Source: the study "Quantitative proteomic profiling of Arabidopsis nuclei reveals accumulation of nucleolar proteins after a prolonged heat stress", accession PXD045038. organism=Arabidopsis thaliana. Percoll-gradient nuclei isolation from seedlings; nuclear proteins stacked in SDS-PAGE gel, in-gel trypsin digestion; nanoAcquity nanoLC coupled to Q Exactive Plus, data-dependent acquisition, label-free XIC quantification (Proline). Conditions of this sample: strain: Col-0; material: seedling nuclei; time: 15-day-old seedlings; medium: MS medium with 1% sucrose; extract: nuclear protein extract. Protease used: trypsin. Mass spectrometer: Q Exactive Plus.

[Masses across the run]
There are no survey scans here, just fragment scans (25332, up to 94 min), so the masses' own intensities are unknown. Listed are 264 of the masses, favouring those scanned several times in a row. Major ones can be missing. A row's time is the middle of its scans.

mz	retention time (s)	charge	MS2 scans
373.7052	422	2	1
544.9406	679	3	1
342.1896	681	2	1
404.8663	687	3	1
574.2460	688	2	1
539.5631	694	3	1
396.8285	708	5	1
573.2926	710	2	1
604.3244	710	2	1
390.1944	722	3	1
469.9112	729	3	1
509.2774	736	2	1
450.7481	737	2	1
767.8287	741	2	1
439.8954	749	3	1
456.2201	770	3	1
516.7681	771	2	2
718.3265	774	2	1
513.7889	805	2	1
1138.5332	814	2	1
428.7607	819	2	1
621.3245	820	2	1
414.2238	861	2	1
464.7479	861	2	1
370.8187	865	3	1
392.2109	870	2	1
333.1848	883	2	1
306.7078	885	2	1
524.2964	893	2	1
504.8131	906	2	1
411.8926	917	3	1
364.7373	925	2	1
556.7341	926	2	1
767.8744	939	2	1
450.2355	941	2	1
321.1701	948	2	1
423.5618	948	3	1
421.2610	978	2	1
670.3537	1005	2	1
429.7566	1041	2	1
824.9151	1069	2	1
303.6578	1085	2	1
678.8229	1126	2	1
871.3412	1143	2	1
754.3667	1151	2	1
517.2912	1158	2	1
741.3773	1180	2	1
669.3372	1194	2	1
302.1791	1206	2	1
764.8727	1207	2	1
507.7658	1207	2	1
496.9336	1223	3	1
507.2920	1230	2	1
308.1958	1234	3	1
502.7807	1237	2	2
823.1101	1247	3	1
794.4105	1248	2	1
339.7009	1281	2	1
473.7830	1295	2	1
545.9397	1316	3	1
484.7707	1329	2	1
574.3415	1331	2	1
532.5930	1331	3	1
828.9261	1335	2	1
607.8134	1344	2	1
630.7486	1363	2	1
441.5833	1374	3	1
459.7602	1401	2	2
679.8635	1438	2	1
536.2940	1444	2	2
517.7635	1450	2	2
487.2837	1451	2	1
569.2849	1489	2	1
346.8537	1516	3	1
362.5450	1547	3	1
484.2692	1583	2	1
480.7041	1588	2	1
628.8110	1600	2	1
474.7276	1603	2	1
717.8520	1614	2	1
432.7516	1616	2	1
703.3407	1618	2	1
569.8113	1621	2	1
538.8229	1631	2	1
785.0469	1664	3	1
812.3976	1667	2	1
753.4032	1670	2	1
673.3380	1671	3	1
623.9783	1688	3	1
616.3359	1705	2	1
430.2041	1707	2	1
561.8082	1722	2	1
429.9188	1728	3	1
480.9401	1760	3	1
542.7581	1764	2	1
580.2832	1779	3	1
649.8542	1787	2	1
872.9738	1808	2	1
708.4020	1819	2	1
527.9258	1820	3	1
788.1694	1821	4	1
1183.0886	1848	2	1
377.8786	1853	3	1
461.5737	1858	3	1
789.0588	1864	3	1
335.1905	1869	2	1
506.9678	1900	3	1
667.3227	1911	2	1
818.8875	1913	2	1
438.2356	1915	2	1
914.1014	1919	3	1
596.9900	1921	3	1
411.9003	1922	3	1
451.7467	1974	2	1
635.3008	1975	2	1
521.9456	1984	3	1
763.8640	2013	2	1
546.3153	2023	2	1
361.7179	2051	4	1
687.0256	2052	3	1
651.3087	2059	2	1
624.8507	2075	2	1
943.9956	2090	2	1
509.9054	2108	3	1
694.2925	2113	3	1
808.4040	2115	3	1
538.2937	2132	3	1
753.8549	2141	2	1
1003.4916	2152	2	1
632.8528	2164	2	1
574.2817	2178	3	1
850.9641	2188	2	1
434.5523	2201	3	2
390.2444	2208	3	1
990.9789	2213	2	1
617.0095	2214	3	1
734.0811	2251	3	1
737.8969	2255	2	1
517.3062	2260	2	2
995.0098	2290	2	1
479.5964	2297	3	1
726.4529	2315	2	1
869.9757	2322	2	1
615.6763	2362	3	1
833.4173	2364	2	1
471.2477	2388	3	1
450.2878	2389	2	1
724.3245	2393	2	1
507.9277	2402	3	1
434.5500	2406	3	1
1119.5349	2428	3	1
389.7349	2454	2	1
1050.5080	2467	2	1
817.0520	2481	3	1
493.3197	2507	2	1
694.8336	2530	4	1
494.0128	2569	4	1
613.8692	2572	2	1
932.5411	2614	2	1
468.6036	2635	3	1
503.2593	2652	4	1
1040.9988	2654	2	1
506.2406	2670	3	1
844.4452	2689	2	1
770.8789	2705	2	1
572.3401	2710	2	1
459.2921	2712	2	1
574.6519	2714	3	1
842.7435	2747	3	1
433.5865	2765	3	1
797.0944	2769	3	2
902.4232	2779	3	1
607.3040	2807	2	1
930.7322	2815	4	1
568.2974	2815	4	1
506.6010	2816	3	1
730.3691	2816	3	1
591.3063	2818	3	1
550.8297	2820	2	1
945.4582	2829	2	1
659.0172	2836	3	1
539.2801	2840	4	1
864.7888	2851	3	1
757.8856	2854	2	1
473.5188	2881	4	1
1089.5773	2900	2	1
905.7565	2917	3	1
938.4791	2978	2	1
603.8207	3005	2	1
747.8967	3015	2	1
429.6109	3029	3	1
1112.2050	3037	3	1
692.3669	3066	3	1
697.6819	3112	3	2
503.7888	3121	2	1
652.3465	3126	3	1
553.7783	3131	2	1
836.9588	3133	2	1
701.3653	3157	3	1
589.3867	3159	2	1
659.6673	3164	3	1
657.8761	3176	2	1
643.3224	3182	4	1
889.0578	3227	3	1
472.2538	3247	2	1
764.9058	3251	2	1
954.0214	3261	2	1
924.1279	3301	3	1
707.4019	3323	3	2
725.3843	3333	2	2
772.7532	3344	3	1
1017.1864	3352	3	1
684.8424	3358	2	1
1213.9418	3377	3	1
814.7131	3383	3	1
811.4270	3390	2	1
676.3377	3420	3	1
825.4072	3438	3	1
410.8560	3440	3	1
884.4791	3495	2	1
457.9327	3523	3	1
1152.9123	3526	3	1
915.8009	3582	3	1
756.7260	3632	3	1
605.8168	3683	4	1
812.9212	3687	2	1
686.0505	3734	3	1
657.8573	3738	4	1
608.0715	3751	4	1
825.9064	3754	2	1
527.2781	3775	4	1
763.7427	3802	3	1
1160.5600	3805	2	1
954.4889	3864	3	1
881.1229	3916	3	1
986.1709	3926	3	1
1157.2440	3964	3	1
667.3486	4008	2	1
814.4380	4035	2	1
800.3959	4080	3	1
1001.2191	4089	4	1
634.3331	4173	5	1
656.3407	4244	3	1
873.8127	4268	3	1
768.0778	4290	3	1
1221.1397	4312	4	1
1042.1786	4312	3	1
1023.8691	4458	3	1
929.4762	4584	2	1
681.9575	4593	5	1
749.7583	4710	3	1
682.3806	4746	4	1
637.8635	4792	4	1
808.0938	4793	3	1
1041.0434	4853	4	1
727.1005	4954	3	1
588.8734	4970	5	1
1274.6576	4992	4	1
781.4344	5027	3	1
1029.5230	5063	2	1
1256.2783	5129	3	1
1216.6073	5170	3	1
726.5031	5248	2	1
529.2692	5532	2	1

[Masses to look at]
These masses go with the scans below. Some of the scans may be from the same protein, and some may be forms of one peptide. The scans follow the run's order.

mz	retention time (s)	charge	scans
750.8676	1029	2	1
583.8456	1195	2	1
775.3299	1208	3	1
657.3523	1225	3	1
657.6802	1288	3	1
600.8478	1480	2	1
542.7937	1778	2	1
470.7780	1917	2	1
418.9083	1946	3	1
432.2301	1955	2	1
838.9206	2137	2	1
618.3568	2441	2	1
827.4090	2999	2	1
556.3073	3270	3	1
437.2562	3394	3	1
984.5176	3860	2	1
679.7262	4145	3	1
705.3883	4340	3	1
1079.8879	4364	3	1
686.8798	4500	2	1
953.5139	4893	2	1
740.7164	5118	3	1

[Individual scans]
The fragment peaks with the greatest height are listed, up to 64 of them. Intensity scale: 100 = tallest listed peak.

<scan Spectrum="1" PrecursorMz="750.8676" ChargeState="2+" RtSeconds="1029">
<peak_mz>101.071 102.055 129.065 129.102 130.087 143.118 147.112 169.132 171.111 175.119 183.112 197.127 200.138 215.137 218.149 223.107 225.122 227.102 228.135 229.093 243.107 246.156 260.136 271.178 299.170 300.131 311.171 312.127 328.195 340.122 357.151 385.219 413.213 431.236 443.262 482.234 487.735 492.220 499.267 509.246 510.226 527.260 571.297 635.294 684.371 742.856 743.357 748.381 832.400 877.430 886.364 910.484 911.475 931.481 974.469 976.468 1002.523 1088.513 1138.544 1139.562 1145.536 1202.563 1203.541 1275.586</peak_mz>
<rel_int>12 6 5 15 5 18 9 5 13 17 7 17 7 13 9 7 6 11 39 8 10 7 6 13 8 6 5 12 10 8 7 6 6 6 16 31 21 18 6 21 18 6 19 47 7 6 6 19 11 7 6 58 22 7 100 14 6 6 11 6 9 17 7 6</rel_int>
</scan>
Identified fragments: {"974.469": "y(9)", "635.294": "y(6)", "228.135": "b(3)", "509.246": "b(7)-H2O", "487.735": "y(9)++", "748.381": "y(7)", "571.297": "y(6)-CH4SO", "510.226": "b(7)-NH3", "143.118": "a(2)", "1202.563": "y(12)", "175.119": "y(1)", "171.111": "b(2)", "271.178": "a(4)", "101.071": "internal GA-CO", "227.102": "internal PE", "243.107": "internal GAGG", "1145.536": "y(11)", "229.093": "internal GGN", "299.170": "b(4)", "877.430": "y(8)", "246.156": "y(2)", "200.138": "a(3)", "385.219": "a(6)", "300.131": "internal AGGN", "413.213": "b(6)", "527.260": "b(7)", "1088.513": "y(10)", "102.055": "imm. E", "431.236": "y(4)", "129.065": "internal GA"}
Sequence: GLGAGGNPEIGM[Oxidation]NAAR
ID confidence: 99%
Runners-up: none in contention
From: Cell division protein FtsZ homolog 2-1, chloroplastic (FTSZ2-1, O82533)

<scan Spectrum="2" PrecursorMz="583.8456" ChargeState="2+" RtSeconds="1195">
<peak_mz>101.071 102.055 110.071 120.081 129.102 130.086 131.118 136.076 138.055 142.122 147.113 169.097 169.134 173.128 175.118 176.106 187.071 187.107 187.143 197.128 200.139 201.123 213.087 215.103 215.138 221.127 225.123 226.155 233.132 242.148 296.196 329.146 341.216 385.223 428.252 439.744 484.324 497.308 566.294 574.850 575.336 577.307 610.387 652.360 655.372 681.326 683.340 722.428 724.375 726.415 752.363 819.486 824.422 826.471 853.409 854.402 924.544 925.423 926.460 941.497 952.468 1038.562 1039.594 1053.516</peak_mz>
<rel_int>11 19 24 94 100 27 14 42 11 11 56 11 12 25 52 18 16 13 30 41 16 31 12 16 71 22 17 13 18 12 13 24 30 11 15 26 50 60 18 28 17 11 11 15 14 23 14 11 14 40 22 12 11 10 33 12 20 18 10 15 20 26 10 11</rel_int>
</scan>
Identified fragments: {"129.102": "y(1)-H2O", "215.138": "a(2)", "497.308": "y(5)", "147.113": "y(1)", "130.086": "y(1)-NH3", "924.544": "y(9)", "102.055": "a(1)", "575.336": "precursor-NH3++", "225.123": "b(2)-H2O", "652.360": "b(6)-H2O", "610.387": "y(6)"}
Sequence: ELGEKIPGPVK
ID confidence: 90%
Runners-up: none in contention
From: Heat shock 70 kDa protein 7, chloroplastic (HSP70-7, Q9LTX9)
Probable co-eluting peptide: VDNIAINSPPK (2+), giving b(2) 215.103, b(3) 329.146, y(3) 341.216, y(4) 428.252, y(7) 726.415

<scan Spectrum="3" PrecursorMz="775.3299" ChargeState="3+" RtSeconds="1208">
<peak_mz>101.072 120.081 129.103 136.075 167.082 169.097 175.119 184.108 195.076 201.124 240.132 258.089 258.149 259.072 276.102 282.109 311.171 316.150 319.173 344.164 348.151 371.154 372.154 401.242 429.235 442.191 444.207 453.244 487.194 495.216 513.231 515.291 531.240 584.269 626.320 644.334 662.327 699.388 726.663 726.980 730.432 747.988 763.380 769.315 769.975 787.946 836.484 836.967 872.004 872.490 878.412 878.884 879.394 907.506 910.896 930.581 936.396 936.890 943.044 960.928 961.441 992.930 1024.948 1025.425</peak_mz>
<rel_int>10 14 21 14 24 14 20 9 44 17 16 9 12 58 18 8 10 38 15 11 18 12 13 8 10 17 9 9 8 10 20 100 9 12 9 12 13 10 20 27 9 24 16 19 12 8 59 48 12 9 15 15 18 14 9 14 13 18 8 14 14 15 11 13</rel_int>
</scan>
Identified fragments: -
Sequence: unknown
Part of the spectrum fits: DSPAAAAAPDGATATKPKPPPIGPK (3+), giving b(4) 371.154, b(5) 442.191, b(6) 513.231, b(7) 584.269, y(9) 930.581

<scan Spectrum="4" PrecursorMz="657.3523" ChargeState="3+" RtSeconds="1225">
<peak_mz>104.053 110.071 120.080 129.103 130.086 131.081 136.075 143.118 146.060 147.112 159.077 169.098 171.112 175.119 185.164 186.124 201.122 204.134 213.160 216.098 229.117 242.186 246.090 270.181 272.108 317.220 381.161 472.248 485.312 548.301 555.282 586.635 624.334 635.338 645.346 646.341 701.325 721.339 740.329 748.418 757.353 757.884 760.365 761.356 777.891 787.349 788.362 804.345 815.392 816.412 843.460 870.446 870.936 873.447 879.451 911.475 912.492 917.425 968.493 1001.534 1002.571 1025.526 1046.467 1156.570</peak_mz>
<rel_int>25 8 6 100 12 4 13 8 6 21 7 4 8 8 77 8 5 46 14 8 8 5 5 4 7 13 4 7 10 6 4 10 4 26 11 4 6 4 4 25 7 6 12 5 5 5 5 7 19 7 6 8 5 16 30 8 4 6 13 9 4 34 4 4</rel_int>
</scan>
Identified fragments: {"129.103": "y(1)-H2O", "185.164": "a(2)", "204.134": "y(2)", "879.451": "y(16)++", "147.112": "y(1)", "815.392": "y(15)++", "873.447": "y(8)", "213.160": "b(2)", "317.220": "y(3)", "760.365": "y(7)", "130.086": "y(1)-NH3", "645.346": "y(6)", "586.635": "y(16)+++", "485.312": "y(5)", "1001.534": "y(9)", "186.124": "y(2)-H2O", "870.446": "b(8)", "757.884": "y(14)++", "870.936": "y(16)-NH3++"}
Sequence: VIKDENGNVKLDC[Carbamidomethyl]PAIGK
ID confidence: 99%
Runners-up: none in contention
From: Heat shock 70 kDa protein 7, chloroplastic (HSP70-7, Q9LTX9)

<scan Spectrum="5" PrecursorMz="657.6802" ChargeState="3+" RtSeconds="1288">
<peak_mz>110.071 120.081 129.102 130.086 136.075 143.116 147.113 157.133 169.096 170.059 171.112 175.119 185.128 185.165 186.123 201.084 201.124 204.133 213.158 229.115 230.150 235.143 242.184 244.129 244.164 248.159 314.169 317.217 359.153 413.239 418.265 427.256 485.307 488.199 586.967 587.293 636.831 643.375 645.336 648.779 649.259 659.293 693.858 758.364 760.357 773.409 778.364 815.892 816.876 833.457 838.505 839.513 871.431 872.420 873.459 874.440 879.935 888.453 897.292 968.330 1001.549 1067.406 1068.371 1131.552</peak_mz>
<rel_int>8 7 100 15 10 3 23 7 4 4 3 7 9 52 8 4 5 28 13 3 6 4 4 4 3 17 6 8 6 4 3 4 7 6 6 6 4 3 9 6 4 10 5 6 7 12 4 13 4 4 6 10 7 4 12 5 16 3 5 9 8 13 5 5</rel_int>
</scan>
Against scan 4, this peptide measures about 0.98 Da heavier. Shared peaks include that scan's y(1), y(2), y(3), y(5), y(6), y(7), y(8) and y(9). Shifted by that mass, divided by the ion's charge: scan 4's b(8) to 871.431, y(14)++ to 758.364, y(15)++ to 815.892, y(16)++ to 879.935.
Identified fragments: {"129.102": "y(1)-H2O", "185.165": "a(2)", "204.133": "y(2)", "147.113": "y(1)", "879.935": "y(16)++", "130.086": "y(1)-NH3", "213.158": "b(2)", "815.892": "y(15)++", "873.459": "y(8)", "645.336": "y(6)", "1001.549": "y(9)", "317.217": "y(3)", "186.123": "y(2)-H2O", "760.357": "y(7)", "871.431": "b(8)", "485.307": "y(5)", "758.364": "y(14)++", "693.858": "y(13)++", "636.831": "y(12)++"}
Sequence: VIKDENGN[Deamidated]VKLDC[Carbamidomethyl]PAIGK
ID confidence: 55%
Runners-up: VIKDEN[Deamidated]GNVKLDC[Carbamidomethyl]PAIGK, 40%
From: Heat shock 70 kDa protein 7, chloroplastic (HSP70-7, Q9LTX9)

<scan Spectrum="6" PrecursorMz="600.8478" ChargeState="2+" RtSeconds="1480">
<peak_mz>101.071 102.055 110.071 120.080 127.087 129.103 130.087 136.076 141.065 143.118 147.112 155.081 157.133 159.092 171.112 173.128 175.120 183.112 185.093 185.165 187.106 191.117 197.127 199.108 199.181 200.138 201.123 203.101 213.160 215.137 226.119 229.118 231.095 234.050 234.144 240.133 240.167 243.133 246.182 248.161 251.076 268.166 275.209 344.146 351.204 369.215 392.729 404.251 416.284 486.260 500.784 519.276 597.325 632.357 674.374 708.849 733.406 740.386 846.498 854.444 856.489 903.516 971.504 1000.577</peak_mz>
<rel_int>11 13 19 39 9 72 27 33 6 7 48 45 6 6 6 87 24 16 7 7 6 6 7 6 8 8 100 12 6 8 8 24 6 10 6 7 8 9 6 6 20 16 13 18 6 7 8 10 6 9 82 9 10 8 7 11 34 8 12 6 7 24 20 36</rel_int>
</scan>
Identified fragments: {"201.123": "b(2)", "173.128": "a(2)", "500.784": "y(9)++", "129.103": "y(1)-H2O", "147.112": "y(1)", "155.081": "internal PG", "1000.577": "y(9)", "733.406": "y(6)", "130.087": "y(1)-NH3", "229.118": "internal ID", "903.516": "y(8)", "268.166": "internal LPG", "183.112": "b(2)-H2O", "275.209": "y(2)", "102.055": "imm. E", "846.498": "y(7)", "597.325": "internal PGITID", "404.251": "y(3)", "127.087": "internal PG-CO", "519.276": "y(4)", "215.137": "internal IT", "632.357": "y(5)", "369.215": "internal PGIT", "197.127": "internal IT-H2O", "143.118": "internal GI-CO", "171.112": "internal GI"}
Sequence: SLPGITIDEKK
ID confidence: 99%
Runners-up: none in contention
From: Dihydrolipoyl dehydrogenase 1, mitochondrial (LPD1, Q9M5K3) (or a close relative)

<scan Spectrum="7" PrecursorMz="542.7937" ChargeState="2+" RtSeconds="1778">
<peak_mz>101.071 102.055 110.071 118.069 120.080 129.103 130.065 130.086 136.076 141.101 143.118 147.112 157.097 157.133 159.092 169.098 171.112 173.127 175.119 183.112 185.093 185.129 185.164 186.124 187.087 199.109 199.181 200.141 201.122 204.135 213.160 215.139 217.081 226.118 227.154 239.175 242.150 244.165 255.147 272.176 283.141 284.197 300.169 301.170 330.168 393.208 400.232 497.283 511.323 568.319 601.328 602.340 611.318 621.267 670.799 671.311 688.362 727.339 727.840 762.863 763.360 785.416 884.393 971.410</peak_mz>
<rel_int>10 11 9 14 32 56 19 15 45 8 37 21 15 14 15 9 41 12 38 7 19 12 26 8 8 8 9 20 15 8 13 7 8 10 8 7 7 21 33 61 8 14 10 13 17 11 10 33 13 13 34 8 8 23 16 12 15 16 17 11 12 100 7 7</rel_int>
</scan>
Identified fragments: {"785.416": "y(7)", "272.176": "a(2)", "175.119": "y(1)", "601.328": "y(5)", "330.168": "internal ETV", "159.092": "imm. W", "688.362": "y(6)", "301.170": "y(5)++", "102.055": "imm. E", "393.208": "y(7)++", "300.169": "b(2)"}
Sequence: WLPSPETVR
ID confidence: 95%
Runners-up: none in contention
From: hypothetical protein (AT9943_LOCUS4276, A0A7G2E5K6)

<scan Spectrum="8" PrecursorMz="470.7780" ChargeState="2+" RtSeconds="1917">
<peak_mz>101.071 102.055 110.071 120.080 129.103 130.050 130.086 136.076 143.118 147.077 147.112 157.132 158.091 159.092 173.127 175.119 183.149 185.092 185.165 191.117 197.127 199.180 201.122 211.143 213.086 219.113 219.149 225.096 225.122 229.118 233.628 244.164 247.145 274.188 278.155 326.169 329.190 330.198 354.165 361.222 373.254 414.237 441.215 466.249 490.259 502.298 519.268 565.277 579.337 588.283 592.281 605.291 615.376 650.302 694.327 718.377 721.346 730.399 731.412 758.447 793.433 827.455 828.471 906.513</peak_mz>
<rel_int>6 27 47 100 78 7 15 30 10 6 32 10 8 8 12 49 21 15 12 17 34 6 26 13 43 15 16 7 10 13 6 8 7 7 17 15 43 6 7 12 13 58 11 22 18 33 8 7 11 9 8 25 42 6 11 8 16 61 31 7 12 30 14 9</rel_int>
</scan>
Identified fragments: {"730.399": "y(6)", "414.237": "y(7)++", "175.119": "y(1)", "615.376": "y(5)", "502.298": "y(4)", "827.455": "y(7)", "102.055": "imm. E", "183.149": "a(2)", "326.169": "b(3)", "211.143": "b(2)", "373.254": "y(3)", "158.091": "y(1)-NH3", "274.188": "y(2)"}
Sequence: LPDIEVVR
ID confidence: 99%
Runners-up: none in contention
From: Gb|AAD26879.1 (Q9FG63)

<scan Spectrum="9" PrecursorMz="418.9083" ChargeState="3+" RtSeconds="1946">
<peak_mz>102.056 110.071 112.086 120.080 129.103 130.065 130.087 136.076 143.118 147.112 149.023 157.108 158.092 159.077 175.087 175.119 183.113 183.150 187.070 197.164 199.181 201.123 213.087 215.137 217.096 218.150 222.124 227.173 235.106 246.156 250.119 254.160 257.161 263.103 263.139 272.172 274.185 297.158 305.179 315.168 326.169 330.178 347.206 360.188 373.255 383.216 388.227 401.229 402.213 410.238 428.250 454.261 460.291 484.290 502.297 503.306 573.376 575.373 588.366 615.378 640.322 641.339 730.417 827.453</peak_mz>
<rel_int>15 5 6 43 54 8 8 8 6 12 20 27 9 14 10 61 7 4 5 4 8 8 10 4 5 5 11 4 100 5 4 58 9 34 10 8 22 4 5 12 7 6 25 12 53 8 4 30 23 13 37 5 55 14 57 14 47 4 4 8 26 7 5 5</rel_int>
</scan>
Relative to scan 8, the neutral mass is about 314.16 Da heavier. The peaks in common include that scan's y(1), y(2), y(3), y(4), y(5) and y(7). Shifted by that mass: scan 8's b(3) to 640.322 (b(6) here).
Identified fragments: {"175.119": "y(1)", "502.297": "y(4)", "373.255": "y(3)", "428.250": "b(4)", "157.108": "y(1)-H2O", "640.322": "b(6)", "274.185": "y(2)", "102.056": "imm. E", "484.290": "y(4)-H2O", "159.077": "a(2)", "410.238": "b(4)-H2O", "315.168": "b(3)", "158.092": "y(1)-NH3", "257.161": "y(2)-NH3", "615.378": "y(5)", "326.169": "internal LPD", "112.086": "imm. R-NH3", "187.070": "b(2)", "454.261": "internal KLPD", "730.417": "y(6)", "827.453": "y(7)", "297.158": "b(3)-H2O"}
Sequence: DAKLPDIEVVR
ID confidence: 99%
Runners-up: none in contention
From: Gb|AAD26879.1 (Q9FG63)

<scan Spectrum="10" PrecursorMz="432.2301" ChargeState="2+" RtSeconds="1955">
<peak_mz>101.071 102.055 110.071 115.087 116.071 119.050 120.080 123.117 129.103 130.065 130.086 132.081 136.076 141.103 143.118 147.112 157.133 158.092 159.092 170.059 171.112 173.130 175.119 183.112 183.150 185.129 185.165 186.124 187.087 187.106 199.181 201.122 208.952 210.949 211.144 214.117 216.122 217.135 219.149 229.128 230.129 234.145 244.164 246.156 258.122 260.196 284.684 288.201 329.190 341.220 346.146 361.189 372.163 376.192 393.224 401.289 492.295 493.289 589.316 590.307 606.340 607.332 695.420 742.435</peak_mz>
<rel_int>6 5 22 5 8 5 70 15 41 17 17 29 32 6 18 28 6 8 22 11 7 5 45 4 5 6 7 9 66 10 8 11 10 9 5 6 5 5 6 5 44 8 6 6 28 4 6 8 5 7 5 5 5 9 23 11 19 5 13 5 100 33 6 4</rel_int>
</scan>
Identified fragments: {"606.340": "y(5)", "120.080": "imm. F", "175.119": "y(1)", "230.129": "a(2)", "258.122": "b(2)", "393.224": "y(3)", "159.092": "imm. W", "492.295": "y(4)", "589.316": "y(5)-NH3", "376.192": "y(3)-NH3", "186.124": "internal NV-CO", "158.092": "y(1)-NH3", "246.156": "y(2)", "214.117": "internal NV", "361.189": "internal NVF", "372.163": "b(3)", "229.128": "y(2)-NH3"}
Sequence: AWNVFAR
ID confidence: 99%
Runners-up: none in contention
From: RNA ligase/cyclic nucleotide phosphodiesterase family protein (At3g28140, Q9LRS3)

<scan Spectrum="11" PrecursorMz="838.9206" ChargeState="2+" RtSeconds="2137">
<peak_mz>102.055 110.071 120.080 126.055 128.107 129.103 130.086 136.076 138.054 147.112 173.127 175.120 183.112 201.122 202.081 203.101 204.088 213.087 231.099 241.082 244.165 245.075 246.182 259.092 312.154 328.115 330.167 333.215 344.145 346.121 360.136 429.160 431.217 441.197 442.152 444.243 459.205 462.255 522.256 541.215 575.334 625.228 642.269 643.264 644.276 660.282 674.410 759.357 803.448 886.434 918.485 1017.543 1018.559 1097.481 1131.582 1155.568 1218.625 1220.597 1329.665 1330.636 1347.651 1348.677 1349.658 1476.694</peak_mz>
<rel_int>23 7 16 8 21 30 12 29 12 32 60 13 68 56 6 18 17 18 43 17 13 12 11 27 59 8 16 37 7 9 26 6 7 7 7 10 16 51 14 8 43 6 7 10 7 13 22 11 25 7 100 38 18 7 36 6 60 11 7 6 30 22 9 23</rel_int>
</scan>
Identified fragments: {"918.485": "y(8)", "183.112": "b(2)-H2O", "173.127": "a(2)", "1218.625": "y(11)", "312.154": "b(3)-H2O", "201.122": "b(2)", "462.255": "y(4)", "575.334": "y(5)", "231.099": "internal TE", "1017.543": "y(9)", "333.215": "y(3)", "1131.582": "y(10)", "147.112": "y(1)", "1347.651": "y(12)", "129.103": "y(1)-H2O", "259.092": "internal EE", "360.136": "internal TEE", "803.448": "y(7)", "102.055": "imm. E", "1476.694": "y(13)", "674.410": "y(6)", "203.101": "internal TE-CO", "213.087": "internal TE-H2O", "241.082": "internal EE-H2O", "330.167": "b(3)", "459.205": "b(4)", "660.282": "b(6)", "245.075": "internal DE", "130.086": "y(1)-NH3", "759.357": "b(7)", "246.182": "y(2)", "643.264": "b(6)-NH3", "444.243": "y(4)-H2O", "346.121": "internal EES", "328.115": "internal EES-H2O", "441.197": "b(4)-H2O", "344.145": "internal VDE", "1329.665": "y(12)-H2O", "642.269": "b(6)-H2O", "202.081": "internal SN", "1330.636": "y(12)-NH3"}
Sequence: VTEESNVDEVIESVK
ID confidence: 99%
Runners-up: none in contention
From: Gb|AAD26879.1 (Q9FG63)

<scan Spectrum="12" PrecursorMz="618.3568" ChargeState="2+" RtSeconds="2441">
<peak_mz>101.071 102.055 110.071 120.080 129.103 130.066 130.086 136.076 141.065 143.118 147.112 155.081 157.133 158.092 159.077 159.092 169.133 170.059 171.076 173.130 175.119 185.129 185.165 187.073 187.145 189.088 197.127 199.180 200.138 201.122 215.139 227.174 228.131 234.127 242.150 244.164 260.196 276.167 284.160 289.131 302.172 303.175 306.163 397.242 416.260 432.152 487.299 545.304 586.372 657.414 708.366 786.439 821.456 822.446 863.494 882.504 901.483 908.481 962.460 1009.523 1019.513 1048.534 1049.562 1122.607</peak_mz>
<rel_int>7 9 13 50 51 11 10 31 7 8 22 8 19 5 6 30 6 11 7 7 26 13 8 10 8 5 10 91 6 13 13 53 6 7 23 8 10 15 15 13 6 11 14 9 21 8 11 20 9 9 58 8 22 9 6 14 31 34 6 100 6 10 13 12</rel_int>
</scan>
Identified fragments: {"1009.523": "y(9)", "199.180": "a(2)", "708.366": "y(6)", "227.174": "b(2)", "908.481": "y(8)", "136.076": "imm. Y", "175.119": "y(1)", "242.150": "internal LGA", "821.456": "y(7)", "416.260": "y(4)", "545.304": "y(5)", "284.160": "internal LTS-H2O", "201.122": "internal SL", "215.139": "internal LT", "1122.607": "y(10)", "303.175": "y(3)", "197.127": "internal LT-H2O", "397.242": "b(4)-H2O", "102.055": "imm. E", "187.145": "internal LT-CO", "171.076": "internal TS-H2O", "173.130": "internal SL-CO", "302.172": "internal LTS", "158.092": "y(1)-NH3", "189.088": "internal TS"}
Sequence: ILTSLYELGAR
ID confidence: 99%
Runners-up: none in contention
From: GDSL esterase/lipase At4g28780 (At4g28780, Q9SVU5)

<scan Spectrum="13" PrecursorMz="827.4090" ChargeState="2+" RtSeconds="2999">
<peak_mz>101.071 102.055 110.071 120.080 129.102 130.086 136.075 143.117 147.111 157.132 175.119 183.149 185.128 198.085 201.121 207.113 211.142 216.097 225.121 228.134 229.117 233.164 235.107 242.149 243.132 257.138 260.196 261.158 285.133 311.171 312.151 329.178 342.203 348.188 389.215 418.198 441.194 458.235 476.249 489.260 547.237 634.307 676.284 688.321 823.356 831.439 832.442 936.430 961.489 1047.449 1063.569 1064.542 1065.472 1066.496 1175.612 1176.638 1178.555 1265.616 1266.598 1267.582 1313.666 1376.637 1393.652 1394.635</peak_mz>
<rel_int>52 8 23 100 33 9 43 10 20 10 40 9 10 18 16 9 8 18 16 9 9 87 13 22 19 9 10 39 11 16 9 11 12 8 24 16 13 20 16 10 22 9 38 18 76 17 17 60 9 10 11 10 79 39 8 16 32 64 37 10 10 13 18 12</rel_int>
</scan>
Identified fragments: {"120.080": "imm. F", "233.164": "a(2)", "1065.472": "y(8)", "823.356": "y(6)", "1265.616": "y(10)", "936.430": "y(7)", "101.071": "imm. Q", "175.119": "y(1)", "261.158": "b(2)", "676.284": "y(5)", "1178.555": "y(9)", "389.215": "b(3)", "242.149": "internal LQ", "547.237": "y(4)", "458.235": "b(4)-H2O", "243.132": "internal LE", "688.321": "y(11)-H2O++", "1393.652": "y(11)", "216.097": "internal QS", "198.085": "internal QS-H2O", "832.442": "b(7) isotope", "831.439": "b(7)", "225.121": "internal LE-H2O", "476.249": "b(4)", "311.171": "internal LQS-H2O", "418.198": "y(3)", "201.121": "internal SL", "1376.637": "y(11)-NH3", "329.178": "internal LQS", "1047.449": "y(8)-H2O", "961.489": "b(8)-NH3", "102.055": "imm. E"}
Sequence: FLQSLELFEENER
ID confidence: 99%
Runners-up: none in contention
From: Gb|AAD26879.1 (Q9FG63)

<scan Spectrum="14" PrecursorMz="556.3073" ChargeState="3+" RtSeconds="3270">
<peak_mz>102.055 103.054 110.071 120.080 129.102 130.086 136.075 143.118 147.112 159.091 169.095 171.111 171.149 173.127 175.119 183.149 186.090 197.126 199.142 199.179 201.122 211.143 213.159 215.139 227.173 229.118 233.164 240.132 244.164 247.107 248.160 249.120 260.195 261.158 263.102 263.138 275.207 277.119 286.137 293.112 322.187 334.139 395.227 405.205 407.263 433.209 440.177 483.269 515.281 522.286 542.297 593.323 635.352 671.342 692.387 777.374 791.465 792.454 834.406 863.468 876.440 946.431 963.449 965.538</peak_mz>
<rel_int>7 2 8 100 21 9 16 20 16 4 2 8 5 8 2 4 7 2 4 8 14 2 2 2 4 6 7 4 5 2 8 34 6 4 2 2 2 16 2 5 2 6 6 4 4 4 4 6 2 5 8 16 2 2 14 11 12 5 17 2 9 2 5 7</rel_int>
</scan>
Identified fragments: {"120.080": "imm. F", "129.102": "y(1)-H2O", "143.118": "a(2)", "147.112": "y(1)", "593.323": "y(5)", "692.387": "y(6)", "201.122": "internal LS", "791.465": "y(7)", "777.374": "b(7)", "130.086": "y(1)-NH3", "876.440": "b(8)", "173.127": "internal LS-CO", "171.111": "b(2)", "233.164": "internal FI-CO", "102.055": "imm. E", "260.195": "y(2)", "334.139": "internal ADF", "522.286": "y(4)", "171.149": "internal VV-CO", "240.132": "b(3)-H2O", "199.142": "internal VV", "407.263": "y(3)", "261.158": "internal FI", "286.137": "internal VAD", "515.281": "b(5)", "263.102": "internal DF"}
Sequence: GLSEKDFVVVADFIK
ID confidence: 99%
Runners-up: none in contention
From: Serine hydroxymethyltransferase 3, chloroplastic (SHM3, Q94JQ3)

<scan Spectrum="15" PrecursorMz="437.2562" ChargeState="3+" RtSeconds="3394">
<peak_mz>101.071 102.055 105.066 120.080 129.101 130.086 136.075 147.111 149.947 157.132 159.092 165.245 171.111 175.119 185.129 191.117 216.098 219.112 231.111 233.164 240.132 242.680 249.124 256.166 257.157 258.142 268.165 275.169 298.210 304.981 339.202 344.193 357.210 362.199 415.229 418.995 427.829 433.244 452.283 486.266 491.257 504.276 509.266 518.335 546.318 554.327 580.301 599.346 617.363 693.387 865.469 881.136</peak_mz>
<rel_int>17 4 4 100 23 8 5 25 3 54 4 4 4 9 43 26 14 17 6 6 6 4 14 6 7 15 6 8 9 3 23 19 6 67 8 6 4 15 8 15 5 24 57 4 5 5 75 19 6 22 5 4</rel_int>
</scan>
Identified fragments: {"120.080": "imm. F", "580.301": "y(5)", "362.199": "y(3)", "509.266": "y(4)", "157.132": "a(2)", "185.129": "b(2)", "191.117": "internal AF-CO", "147.111": "y(1)", "129.101": "y(1)-H2O", "693.387": "y(6)", "344.193": "y(3)-H2O", "599.346": "b(6)-H2O", "101.071": "imm. Q", "219.112": "internal AF", "258.142": "y(2)-NH3", "433.244": "y(8)++", "216.098": "internal SQ", "298.210": "b(3)", "275.169": "y(2)", "130.086": "y(1)-NH3", "257.157": "y(2)-H2O", "357.210": "internal TALA", "617.363": "b(6)", "865.469": "y(8)", "546.318": "b(5)", "491.257": "y(4)-H2O"}
Sequence: LAIFTALAFSQK
ID confidence: 99%
Runners-up: none in contention
From: Gb|AAD26879.1 (Q9FG63)

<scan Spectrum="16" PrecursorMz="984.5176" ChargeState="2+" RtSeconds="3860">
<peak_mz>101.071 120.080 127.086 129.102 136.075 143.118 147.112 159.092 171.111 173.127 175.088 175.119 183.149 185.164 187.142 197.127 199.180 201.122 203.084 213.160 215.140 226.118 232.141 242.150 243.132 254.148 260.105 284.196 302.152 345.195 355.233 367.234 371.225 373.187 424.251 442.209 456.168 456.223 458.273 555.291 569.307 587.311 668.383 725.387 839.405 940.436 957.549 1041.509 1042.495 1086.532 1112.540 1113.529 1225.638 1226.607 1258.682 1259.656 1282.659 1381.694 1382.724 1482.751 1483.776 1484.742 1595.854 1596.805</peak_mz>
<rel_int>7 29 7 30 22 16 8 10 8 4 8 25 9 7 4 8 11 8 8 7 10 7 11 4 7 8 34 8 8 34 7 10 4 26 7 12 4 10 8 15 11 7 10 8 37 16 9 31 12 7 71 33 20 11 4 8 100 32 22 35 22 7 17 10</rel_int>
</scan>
Identified fragments: {"1282.659": "y(12)", "1112.540": "y(10)", "839.405": "y(7)", "1482.751": "y(14)", "260.105": "b(3)", "345.195": "a(4)", "1381.694": "y(13)", "1041.509": "y(9)", "120.080": "imm. F", "373.187": "b(4)", "175.119": "y(1)", "1225.638": "y(11)", "1595.854": "y(15)", "143.118": "internal GI-CO", "940.436": "y(8)", "232.141": "y(2)", "569.307": "b(6)-H2O", "215.140": "internal LT", "668.383": "b(7)-H2O", "175.088": "a(2)", "201.122": "internal TV", "203.084": "b(2)", "197.127": "internal LT-H2O", "284.196": "internal GIL", "171.111": "internal GI", "302.152": "internal MGI", "587.311": "b(6)", "242.150": "internal GIA", "173.127": "internal TV-CO", "187.142": "internal LT-CO"}
Sequence: AMGILTVGIATTPFSFEGR
ID confidence: 99%
Runners-up: none in contention
From: Cell division protein FtsZ homolog 2-1, chloroplastic (FTSZ2-1, O82533)

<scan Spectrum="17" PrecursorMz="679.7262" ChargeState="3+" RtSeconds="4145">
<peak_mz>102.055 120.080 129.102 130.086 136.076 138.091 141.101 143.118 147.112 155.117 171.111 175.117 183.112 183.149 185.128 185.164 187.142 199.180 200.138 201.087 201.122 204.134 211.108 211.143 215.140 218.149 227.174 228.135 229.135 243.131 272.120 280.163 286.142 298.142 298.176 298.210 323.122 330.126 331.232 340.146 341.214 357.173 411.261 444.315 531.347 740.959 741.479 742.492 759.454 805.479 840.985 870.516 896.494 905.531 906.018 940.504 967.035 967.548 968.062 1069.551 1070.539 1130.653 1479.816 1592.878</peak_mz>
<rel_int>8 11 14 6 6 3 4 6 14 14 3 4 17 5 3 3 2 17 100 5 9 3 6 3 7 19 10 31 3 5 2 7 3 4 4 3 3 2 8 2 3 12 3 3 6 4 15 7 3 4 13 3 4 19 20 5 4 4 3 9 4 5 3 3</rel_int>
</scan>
Identified fragments: {"200.138": "a(2)", "228.135": "b(2)", "905.531": "y(16)++", "218.149": "y(2)", "199.180": "internal IL-CO", "741.479": "y(7)", "147.112": "y(1)", "129.102": "y(1)-H2O", "840.985": "y(15)++", "357.173": "b(3)", "227.174": "internal IL", "201.122": "y(2)-NH3", "331.232": "y(3)", "102.055": "imm. E", "215.140": "internal LE-CO", "280.163": "internal PIS-H2O", "531.347": "y(5)", "130.086": "y(1)-NH3", "211.108": "b(2)-NH3", "201.087": "internal EA", "183.149": "internal PI-CO", "243.131": "internal LE", "805.479": "y(14)++", "896.494": "y(16)-H2O++", "298.176": "internal PIS", "740.959": "y(13)++", "211.143": "internal PI", "870.516": "y(8)", "185.128": "internal LA", "444.315": "y(4)", "298.210": "internal LLA", "340.146": "b(3)-NH3", "330.126": "internal EAE"}
Sequence: NLEAEILRDIEPISLLAK
ID confidence: 99%
Runners-up: none in contention
From: RING-type E3 ubiquitin transferase (AT9943_LOCUS12894, A0A7G2ERR4)

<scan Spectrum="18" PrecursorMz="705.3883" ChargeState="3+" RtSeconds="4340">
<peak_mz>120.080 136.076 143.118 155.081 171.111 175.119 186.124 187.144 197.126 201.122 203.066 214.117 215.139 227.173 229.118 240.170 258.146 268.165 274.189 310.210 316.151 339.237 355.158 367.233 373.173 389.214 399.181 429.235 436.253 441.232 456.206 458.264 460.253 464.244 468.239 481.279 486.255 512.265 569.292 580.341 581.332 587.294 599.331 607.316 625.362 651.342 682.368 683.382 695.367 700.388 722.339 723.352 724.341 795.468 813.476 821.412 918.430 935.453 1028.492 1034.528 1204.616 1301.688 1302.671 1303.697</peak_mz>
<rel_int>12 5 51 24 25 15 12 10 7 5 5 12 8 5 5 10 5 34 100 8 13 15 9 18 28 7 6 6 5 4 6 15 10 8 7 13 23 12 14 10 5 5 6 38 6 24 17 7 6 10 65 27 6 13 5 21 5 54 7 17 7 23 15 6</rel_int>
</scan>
Identified fragments: {"274.189": "y(2)", "722.339": "y(6)", "935.453": "y(8)", "143.118": "a(2)", "607.316": "y(5)", "268.165": "internal IPG", "373.173": "b(4)", "171.111": "b(2)", "155.081": "internal PG", "651.342": "y(12)++", "1301.688": "y(12)", "486.255": "b(5)", "821.412": "y(7)", "367.233": "internal PGLV", "682.368": "b(7)-H2O", "1034.528": "y(9)", "458.264": "a(5)", "175.119": "y(1)", "481.279": "internal PGLVN", "316.151": "internal ISD", "795.468": "b(8)-H2O", "214.117": "internal VN", "120.080": "imm. F", "186.124": "internal VN-CO", "460.253": "y(4)", "187.144": "internal IT-CO", "580.341": "internal PGLVNV", "700.388": "b(7)", "355.158": "b(4)-H2O", "215.139": "internal IT", "389.214": "y(3)", "197.126": "internal IT-H2O", "468.239": "y(8)++", "1204.616": "y(11)", "429.235": "internal ISDI", "599.331": "b(6)", "813.476": "b(8)", "258.146": "b(3)", "201.122": "internal IS", "227.173": "internal II", "229.118": "internal DI", "581.332": "b(6)-H2O", "918.430": "y(8)-NH3", "203.066": "internal SD"}
Sequence: GISDIITIPGLVNVDFADVR
ID confidence: 99%
Runners-up: none in contention
From: Cell division protein FtsZ homolog 2-1, chloroplastic (FTSZ2-1, O82533) (or a close relative)

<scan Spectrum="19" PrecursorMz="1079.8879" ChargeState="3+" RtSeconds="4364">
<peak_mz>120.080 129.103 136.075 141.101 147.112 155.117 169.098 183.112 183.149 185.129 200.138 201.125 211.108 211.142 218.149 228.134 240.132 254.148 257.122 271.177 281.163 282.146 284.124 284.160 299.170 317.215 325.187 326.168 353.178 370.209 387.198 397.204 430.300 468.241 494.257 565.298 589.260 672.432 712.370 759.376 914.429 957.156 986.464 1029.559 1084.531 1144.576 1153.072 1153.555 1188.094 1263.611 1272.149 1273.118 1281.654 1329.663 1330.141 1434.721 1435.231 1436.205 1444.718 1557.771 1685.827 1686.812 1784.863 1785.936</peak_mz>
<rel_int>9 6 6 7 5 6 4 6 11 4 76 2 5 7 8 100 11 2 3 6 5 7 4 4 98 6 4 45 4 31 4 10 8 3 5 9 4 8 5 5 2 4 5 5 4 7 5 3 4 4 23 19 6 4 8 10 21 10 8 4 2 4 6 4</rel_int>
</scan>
Identified fragments: {"228.134": "b(2)", "299.170": "b(3)", "200.138": "a(2)", "326.168": "internal PLD", "370.209": "b(4)", "1272.149": "y(24)++", "1435.231": "y(27)++ isotope", "183.149": "internal PL-CO", "240.132": "internal AAP", "397.204": "internal APLD", "1434.721": "y(27)++", "565.298": "internal PLDPAA", "120.080": "imm. F", "218.149": "y(2)", "672.432": "y(6)", "1444.718": "y(13)", "430.300": "y(4)", "141.101": "internal AP-CO", "211.142": "internal PL", "1144.576": "y(11)", "282.146": "b(3)-NH3", "136.075": "imm. Y", "271.177": "a(3)", "317.215": "y(3)", "129.103": "y(1)-H2O", "1281.654": "y(12)", "211.108": "b(2)-NH3", "1153.072": "b(22)-H2O++", "494.257": "internal PLDPA", "147.112": "y(1)", "1029.559": "y(10)", "281.163": "b(3)-H2O", "1557.771": "y(14)", "169.098": "internal AP", "1329.663": "y(25)++", "353.178": "b(4)-NH3", "589.260": "internal PAAFSD", "1188.094": "y(22)++", "1263.611": "y(12)-H2O", "284.124": "internal DPA", "185.129": "internal IA", "1153.555": "b(22)-NH3++", "201.125": "y(2)-NH3", "1685.827": "y(15)"}
Sequence: NIAAPLDPAAFSDAVVQIYHDNAGDLELVAK
ID confidence: 99%
Runners-up: none in contention
From: Gb|AAD26879.1 (Q9FG63)

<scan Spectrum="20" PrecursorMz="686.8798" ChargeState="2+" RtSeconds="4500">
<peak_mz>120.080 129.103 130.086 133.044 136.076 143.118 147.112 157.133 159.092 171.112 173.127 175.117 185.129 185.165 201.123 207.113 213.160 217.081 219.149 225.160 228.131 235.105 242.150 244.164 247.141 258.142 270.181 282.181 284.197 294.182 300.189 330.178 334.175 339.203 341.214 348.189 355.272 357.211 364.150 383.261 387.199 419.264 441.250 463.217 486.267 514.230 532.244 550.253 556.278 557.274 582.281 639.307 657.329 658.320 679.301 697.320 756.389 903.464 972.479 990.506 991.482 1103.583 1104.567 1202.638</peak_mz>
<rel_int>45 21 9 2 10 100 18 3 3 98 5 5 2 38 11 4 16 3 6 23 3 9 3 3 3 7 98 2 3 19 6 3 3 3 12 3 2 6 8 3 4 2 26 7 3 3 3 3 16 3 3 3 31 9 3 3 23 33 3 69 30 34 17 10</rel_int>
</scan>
Identified fragments: {"143.118": "a(2)", "270.181": "b(3)", "171.112": "b(2)", "990.506": "y(8)", "120.080": "imm. F", "185.165": "internal IV-CO", "1103.583": "y(9)", "903.464": "y(7)", "657.329": "y(5)", "441.250": "y(3)", "756.389": "y(6)", "129.103": "y(1)-H2O", "294.182": "y(2)", "147.112": "y(1)", "556.278": "y(4)", "213.160": "internal IV", "201.123": "internal LS", "1202.638": "y(10)", "235.105": "internal SF", "130.086": "y(1)-NH3", "364.150": "internal TDF", "463.217": "internal FVTD", "173.127": "internal LS-CO", "207.113": "internal SF-CO", "348.189": "internal LSF", "217.081": "internal TD", "383.261": "b(4)", "334.175": "internal SFV", "639.307": "y(5)-H2O", "972.479": "y(8)-H2O", "355.272": "a(4)"}
Sequence: GIVLSFVTDFFK
ID confidence: 99%
Runners-up: none in contention
From: Gb|AAD26879.1 (Q9FG63)

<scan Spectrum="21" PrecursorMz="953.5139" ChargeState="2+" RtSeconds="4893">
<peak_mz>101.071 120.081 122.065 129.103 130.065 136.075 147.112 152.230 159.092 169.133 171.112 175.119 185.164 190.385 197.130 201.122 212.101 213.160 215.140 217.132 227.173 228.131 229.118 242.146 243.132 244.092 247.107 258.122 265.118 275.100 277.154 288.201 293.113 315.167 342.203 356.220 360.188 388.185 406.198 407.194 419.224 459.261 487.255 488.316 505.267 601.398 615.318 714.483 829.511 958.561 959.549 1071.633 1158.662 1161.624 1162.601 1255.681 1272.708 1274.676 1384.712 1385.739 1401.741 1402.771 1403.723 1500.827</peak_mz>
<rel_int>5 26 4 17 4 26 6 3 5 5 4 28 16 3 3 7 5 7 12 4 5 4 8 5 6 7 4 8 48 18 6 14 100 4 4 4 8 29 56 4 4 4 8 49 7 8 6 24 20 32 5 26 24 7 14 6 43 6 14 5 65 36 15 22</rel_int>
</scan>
Identified fragments: {"293.113": "b(2)", "1401.741": "y(12)", "406.198": "b(3)", "488.316": "y(4)", "265.118": "a(2)", "1272.708": "y(11)", "958.561": "y(8)", "388.185": "b(3)-H2O", "175.119": "y(1)", "1071.633": "y(9)", "136.075": "imm. Y", "714.483": "y(6)", "1158.662": "y(10)", "1500.827": "y(13)", "829.511": "y(7)", "275.100": "b(2)-H2O", "185.164": "internal LV-CO", "1384.712": "y(12)-NH3", "288.201": "y(2)", "215.140": "internal LE-CO", "487.255": "b(4)-H2O", "601.398": "y(5)", "229.118": "internal VE", "244.092": "internal EN", "201.122": "internal SL", "213.160": "internal LV", "505.267": "b(4)", "277.154": "internal YL", "1255.681": "y(11)-NH3", "243.132": "internal LE", "227.173": "internal LI", "342.203": "internal LVE", "315.167": "internal NSL"}
Sequence: EYLVENSLEDLISILR
ID confidence: 99%
Runners-up: none in contention
From: Gb|AAD26879.1 (Q9FG63)

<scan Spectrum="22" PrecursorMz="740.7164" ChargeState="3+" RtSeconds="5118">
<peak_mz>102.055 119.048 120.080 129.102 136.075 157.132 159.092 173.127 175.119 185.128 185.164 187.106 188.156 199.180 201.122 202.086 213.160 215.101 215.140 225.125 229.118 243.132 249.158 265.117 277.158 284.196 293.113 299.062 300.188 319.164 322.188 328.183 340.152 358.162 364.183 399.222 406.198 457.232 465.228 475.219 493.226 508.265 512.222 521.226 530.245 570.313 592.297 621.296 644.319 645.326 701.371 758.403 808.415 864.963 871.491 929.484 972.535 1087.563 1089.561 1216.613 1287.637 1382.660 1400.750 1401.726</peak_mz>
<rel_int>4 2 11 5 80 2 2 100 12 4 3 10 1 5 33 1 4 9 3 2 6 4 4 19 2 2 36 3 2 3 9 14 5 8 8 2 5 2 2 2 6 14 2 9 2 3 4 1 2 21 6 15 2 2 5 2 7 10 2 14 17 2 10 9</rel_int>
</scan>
Identified fragments: {"173.127": "a(2)", "136.075": "imm. Y", "293.113": "internal YE", "201.122": "b(2)", "645.326": "y(4)", "265.117": "internal YE-CO", "1287.637": "y(10)", "758.403": "y(5)", "328.183": "internal LDV", "508.265": "y(3)", "1216.613": "y(9)", "175.119": "y(1)", "120.080": "imm. F", "1400.750": "y(11)", "1087.563": "y(8)", "187.106": "internal DV-CO", "521.226": "internal YELD", "215.101": "internal DV", "322.188": "y(2)", "358.162": "internal ELD", "364.183": "b(3)", "972.535": "y(7)", "229.118": "internal LD", "493.226": "b(4)", "871.491": "y(6)", "406.198": "internal LYE", "213.160": "internal VL", "243.132": "internal EL", "185.128": "internal LA", "102.055": "imm. E", "215.140": "internal TI", "185.164": "internal VL-CO", "475.219": "b(4)-H2O", "644.319": "y(10)++", "157.132": "internal LA-CO", "399.222": "internal DVLA", "159.092": "imm. W", "225.125": "internal EL-H2O", "284.196": "internal VLA"}
Sequence: SLYELDVLAEDTILHWFR
ID confidence: 99%
Runners-up: none in contention
From: Gb|AAD26879.1 (Q9FG63)

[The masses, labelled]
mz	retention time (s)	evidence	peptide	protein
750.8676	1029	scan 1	GLGAGGNPEIGM[Oxidation]NAAR	FTSZ2-1
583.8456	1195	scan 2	ELGEKIPGPVK	HSP70-7
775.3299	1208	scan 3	unassigned	-
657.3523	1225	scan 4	VIKDENGNVKLDC[Carbamidomethyl]PAIGK	HSP70-7
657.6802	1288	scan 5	VIKDENGN[Deamidated]VKLDC[Carbamidomethyl]PAIGK (site uncertain)	HSP70-7
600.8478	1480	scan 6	SLPGITIDEKK	LPD1 (or a close relative)
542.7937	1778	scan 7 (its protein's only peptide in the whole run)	WLPSPETVR	hypothetical protein (A0A7G2E5K6) (rests on one peptide)
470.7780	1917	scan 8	LPDIEVVR	Gb|AAD26879.1 (Q9FG63)
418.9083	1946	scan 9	DAKLPDIEVVR	Gb|AAD26879.1 (Q9FG63)
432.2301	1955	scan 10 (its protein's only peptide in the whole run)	AWNVFAR	RNA ligase/cyclic nucleotide phosphodiesterase family protein (Q9LRS3) (rests on one peptide)
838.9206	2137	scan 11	VTEESNVDEVIESVK	Gb|AAD26879.1 (Q9FG63)
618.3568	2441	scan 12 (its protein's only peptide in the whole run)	ILTSLYELGAR	At4g28780 (rests on one peptide)
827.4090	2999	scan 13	FLQSLELFEENER	Gb|AAD26879.1 (Q9FG63)
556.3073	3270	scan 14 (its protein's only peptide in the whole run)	GLSEKDFVVVADFIK	SHM3 (rests on one peptide)
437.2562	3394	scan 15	LAIFTALAFSQK	Gb|AAD26879.1 (Q9FG63)
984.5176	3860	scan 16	AMGILTVGIATTPFSFEGR	FTSZ2-1
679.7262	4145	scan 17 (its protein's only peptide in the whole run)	NLEAEILRDIEPISLLAK	RING-type E3 ubiquitin transferase (A0A7G2ERR4) (rests on one peptide)
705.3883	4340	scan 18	GISDIITIPGLVNVDFADVR	FTSZ2-1 (or a close relative)
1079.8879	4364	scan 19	NIAAPLDPAAFSDAVVQIYHDNAGDLELVAK	Gb|AAD26879.1 (Q9FG63)
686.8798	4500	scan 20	GIVLSFVTDFFK	Gb|AAD26879.1 (Q9FG63)
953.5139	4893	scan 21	EYLVENSLEDLISILR	Gb|AAD26879.1 (Q9FG63)
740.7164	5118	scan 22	SLYELDVLAEDTILHWFR	Gb|AAD26879.1 (Q9FG63)

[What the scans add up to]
- Scans 1, 16 and 18: 3 peptides of Cell division protein FtsZ homolog 2-1, chloroplastic (FTSZ2-1, O82533). These scans cover residues 177-192, 232-250 and 305-324 of its 478 residues. 1 of the peptides could also come from a close relative.
- Scans 2, 4 and 5: 2 peptides of Heat shock 70 kDa protein 7, chloroplastic (HSP70-7, Q9LTX9). These scans cover residues 167-184 and 623-633 of its 718 residues.
- Scans 8, 9, 11, 13, 15, 19, 20, 21 and 22: 9 peptides of Gb|AAD26879.1 (Q9FG63). These scans cover residues 38-68, 149-161, 164-175, 197-224, 282-296, 301-311 and 383-400 of its 429 residues.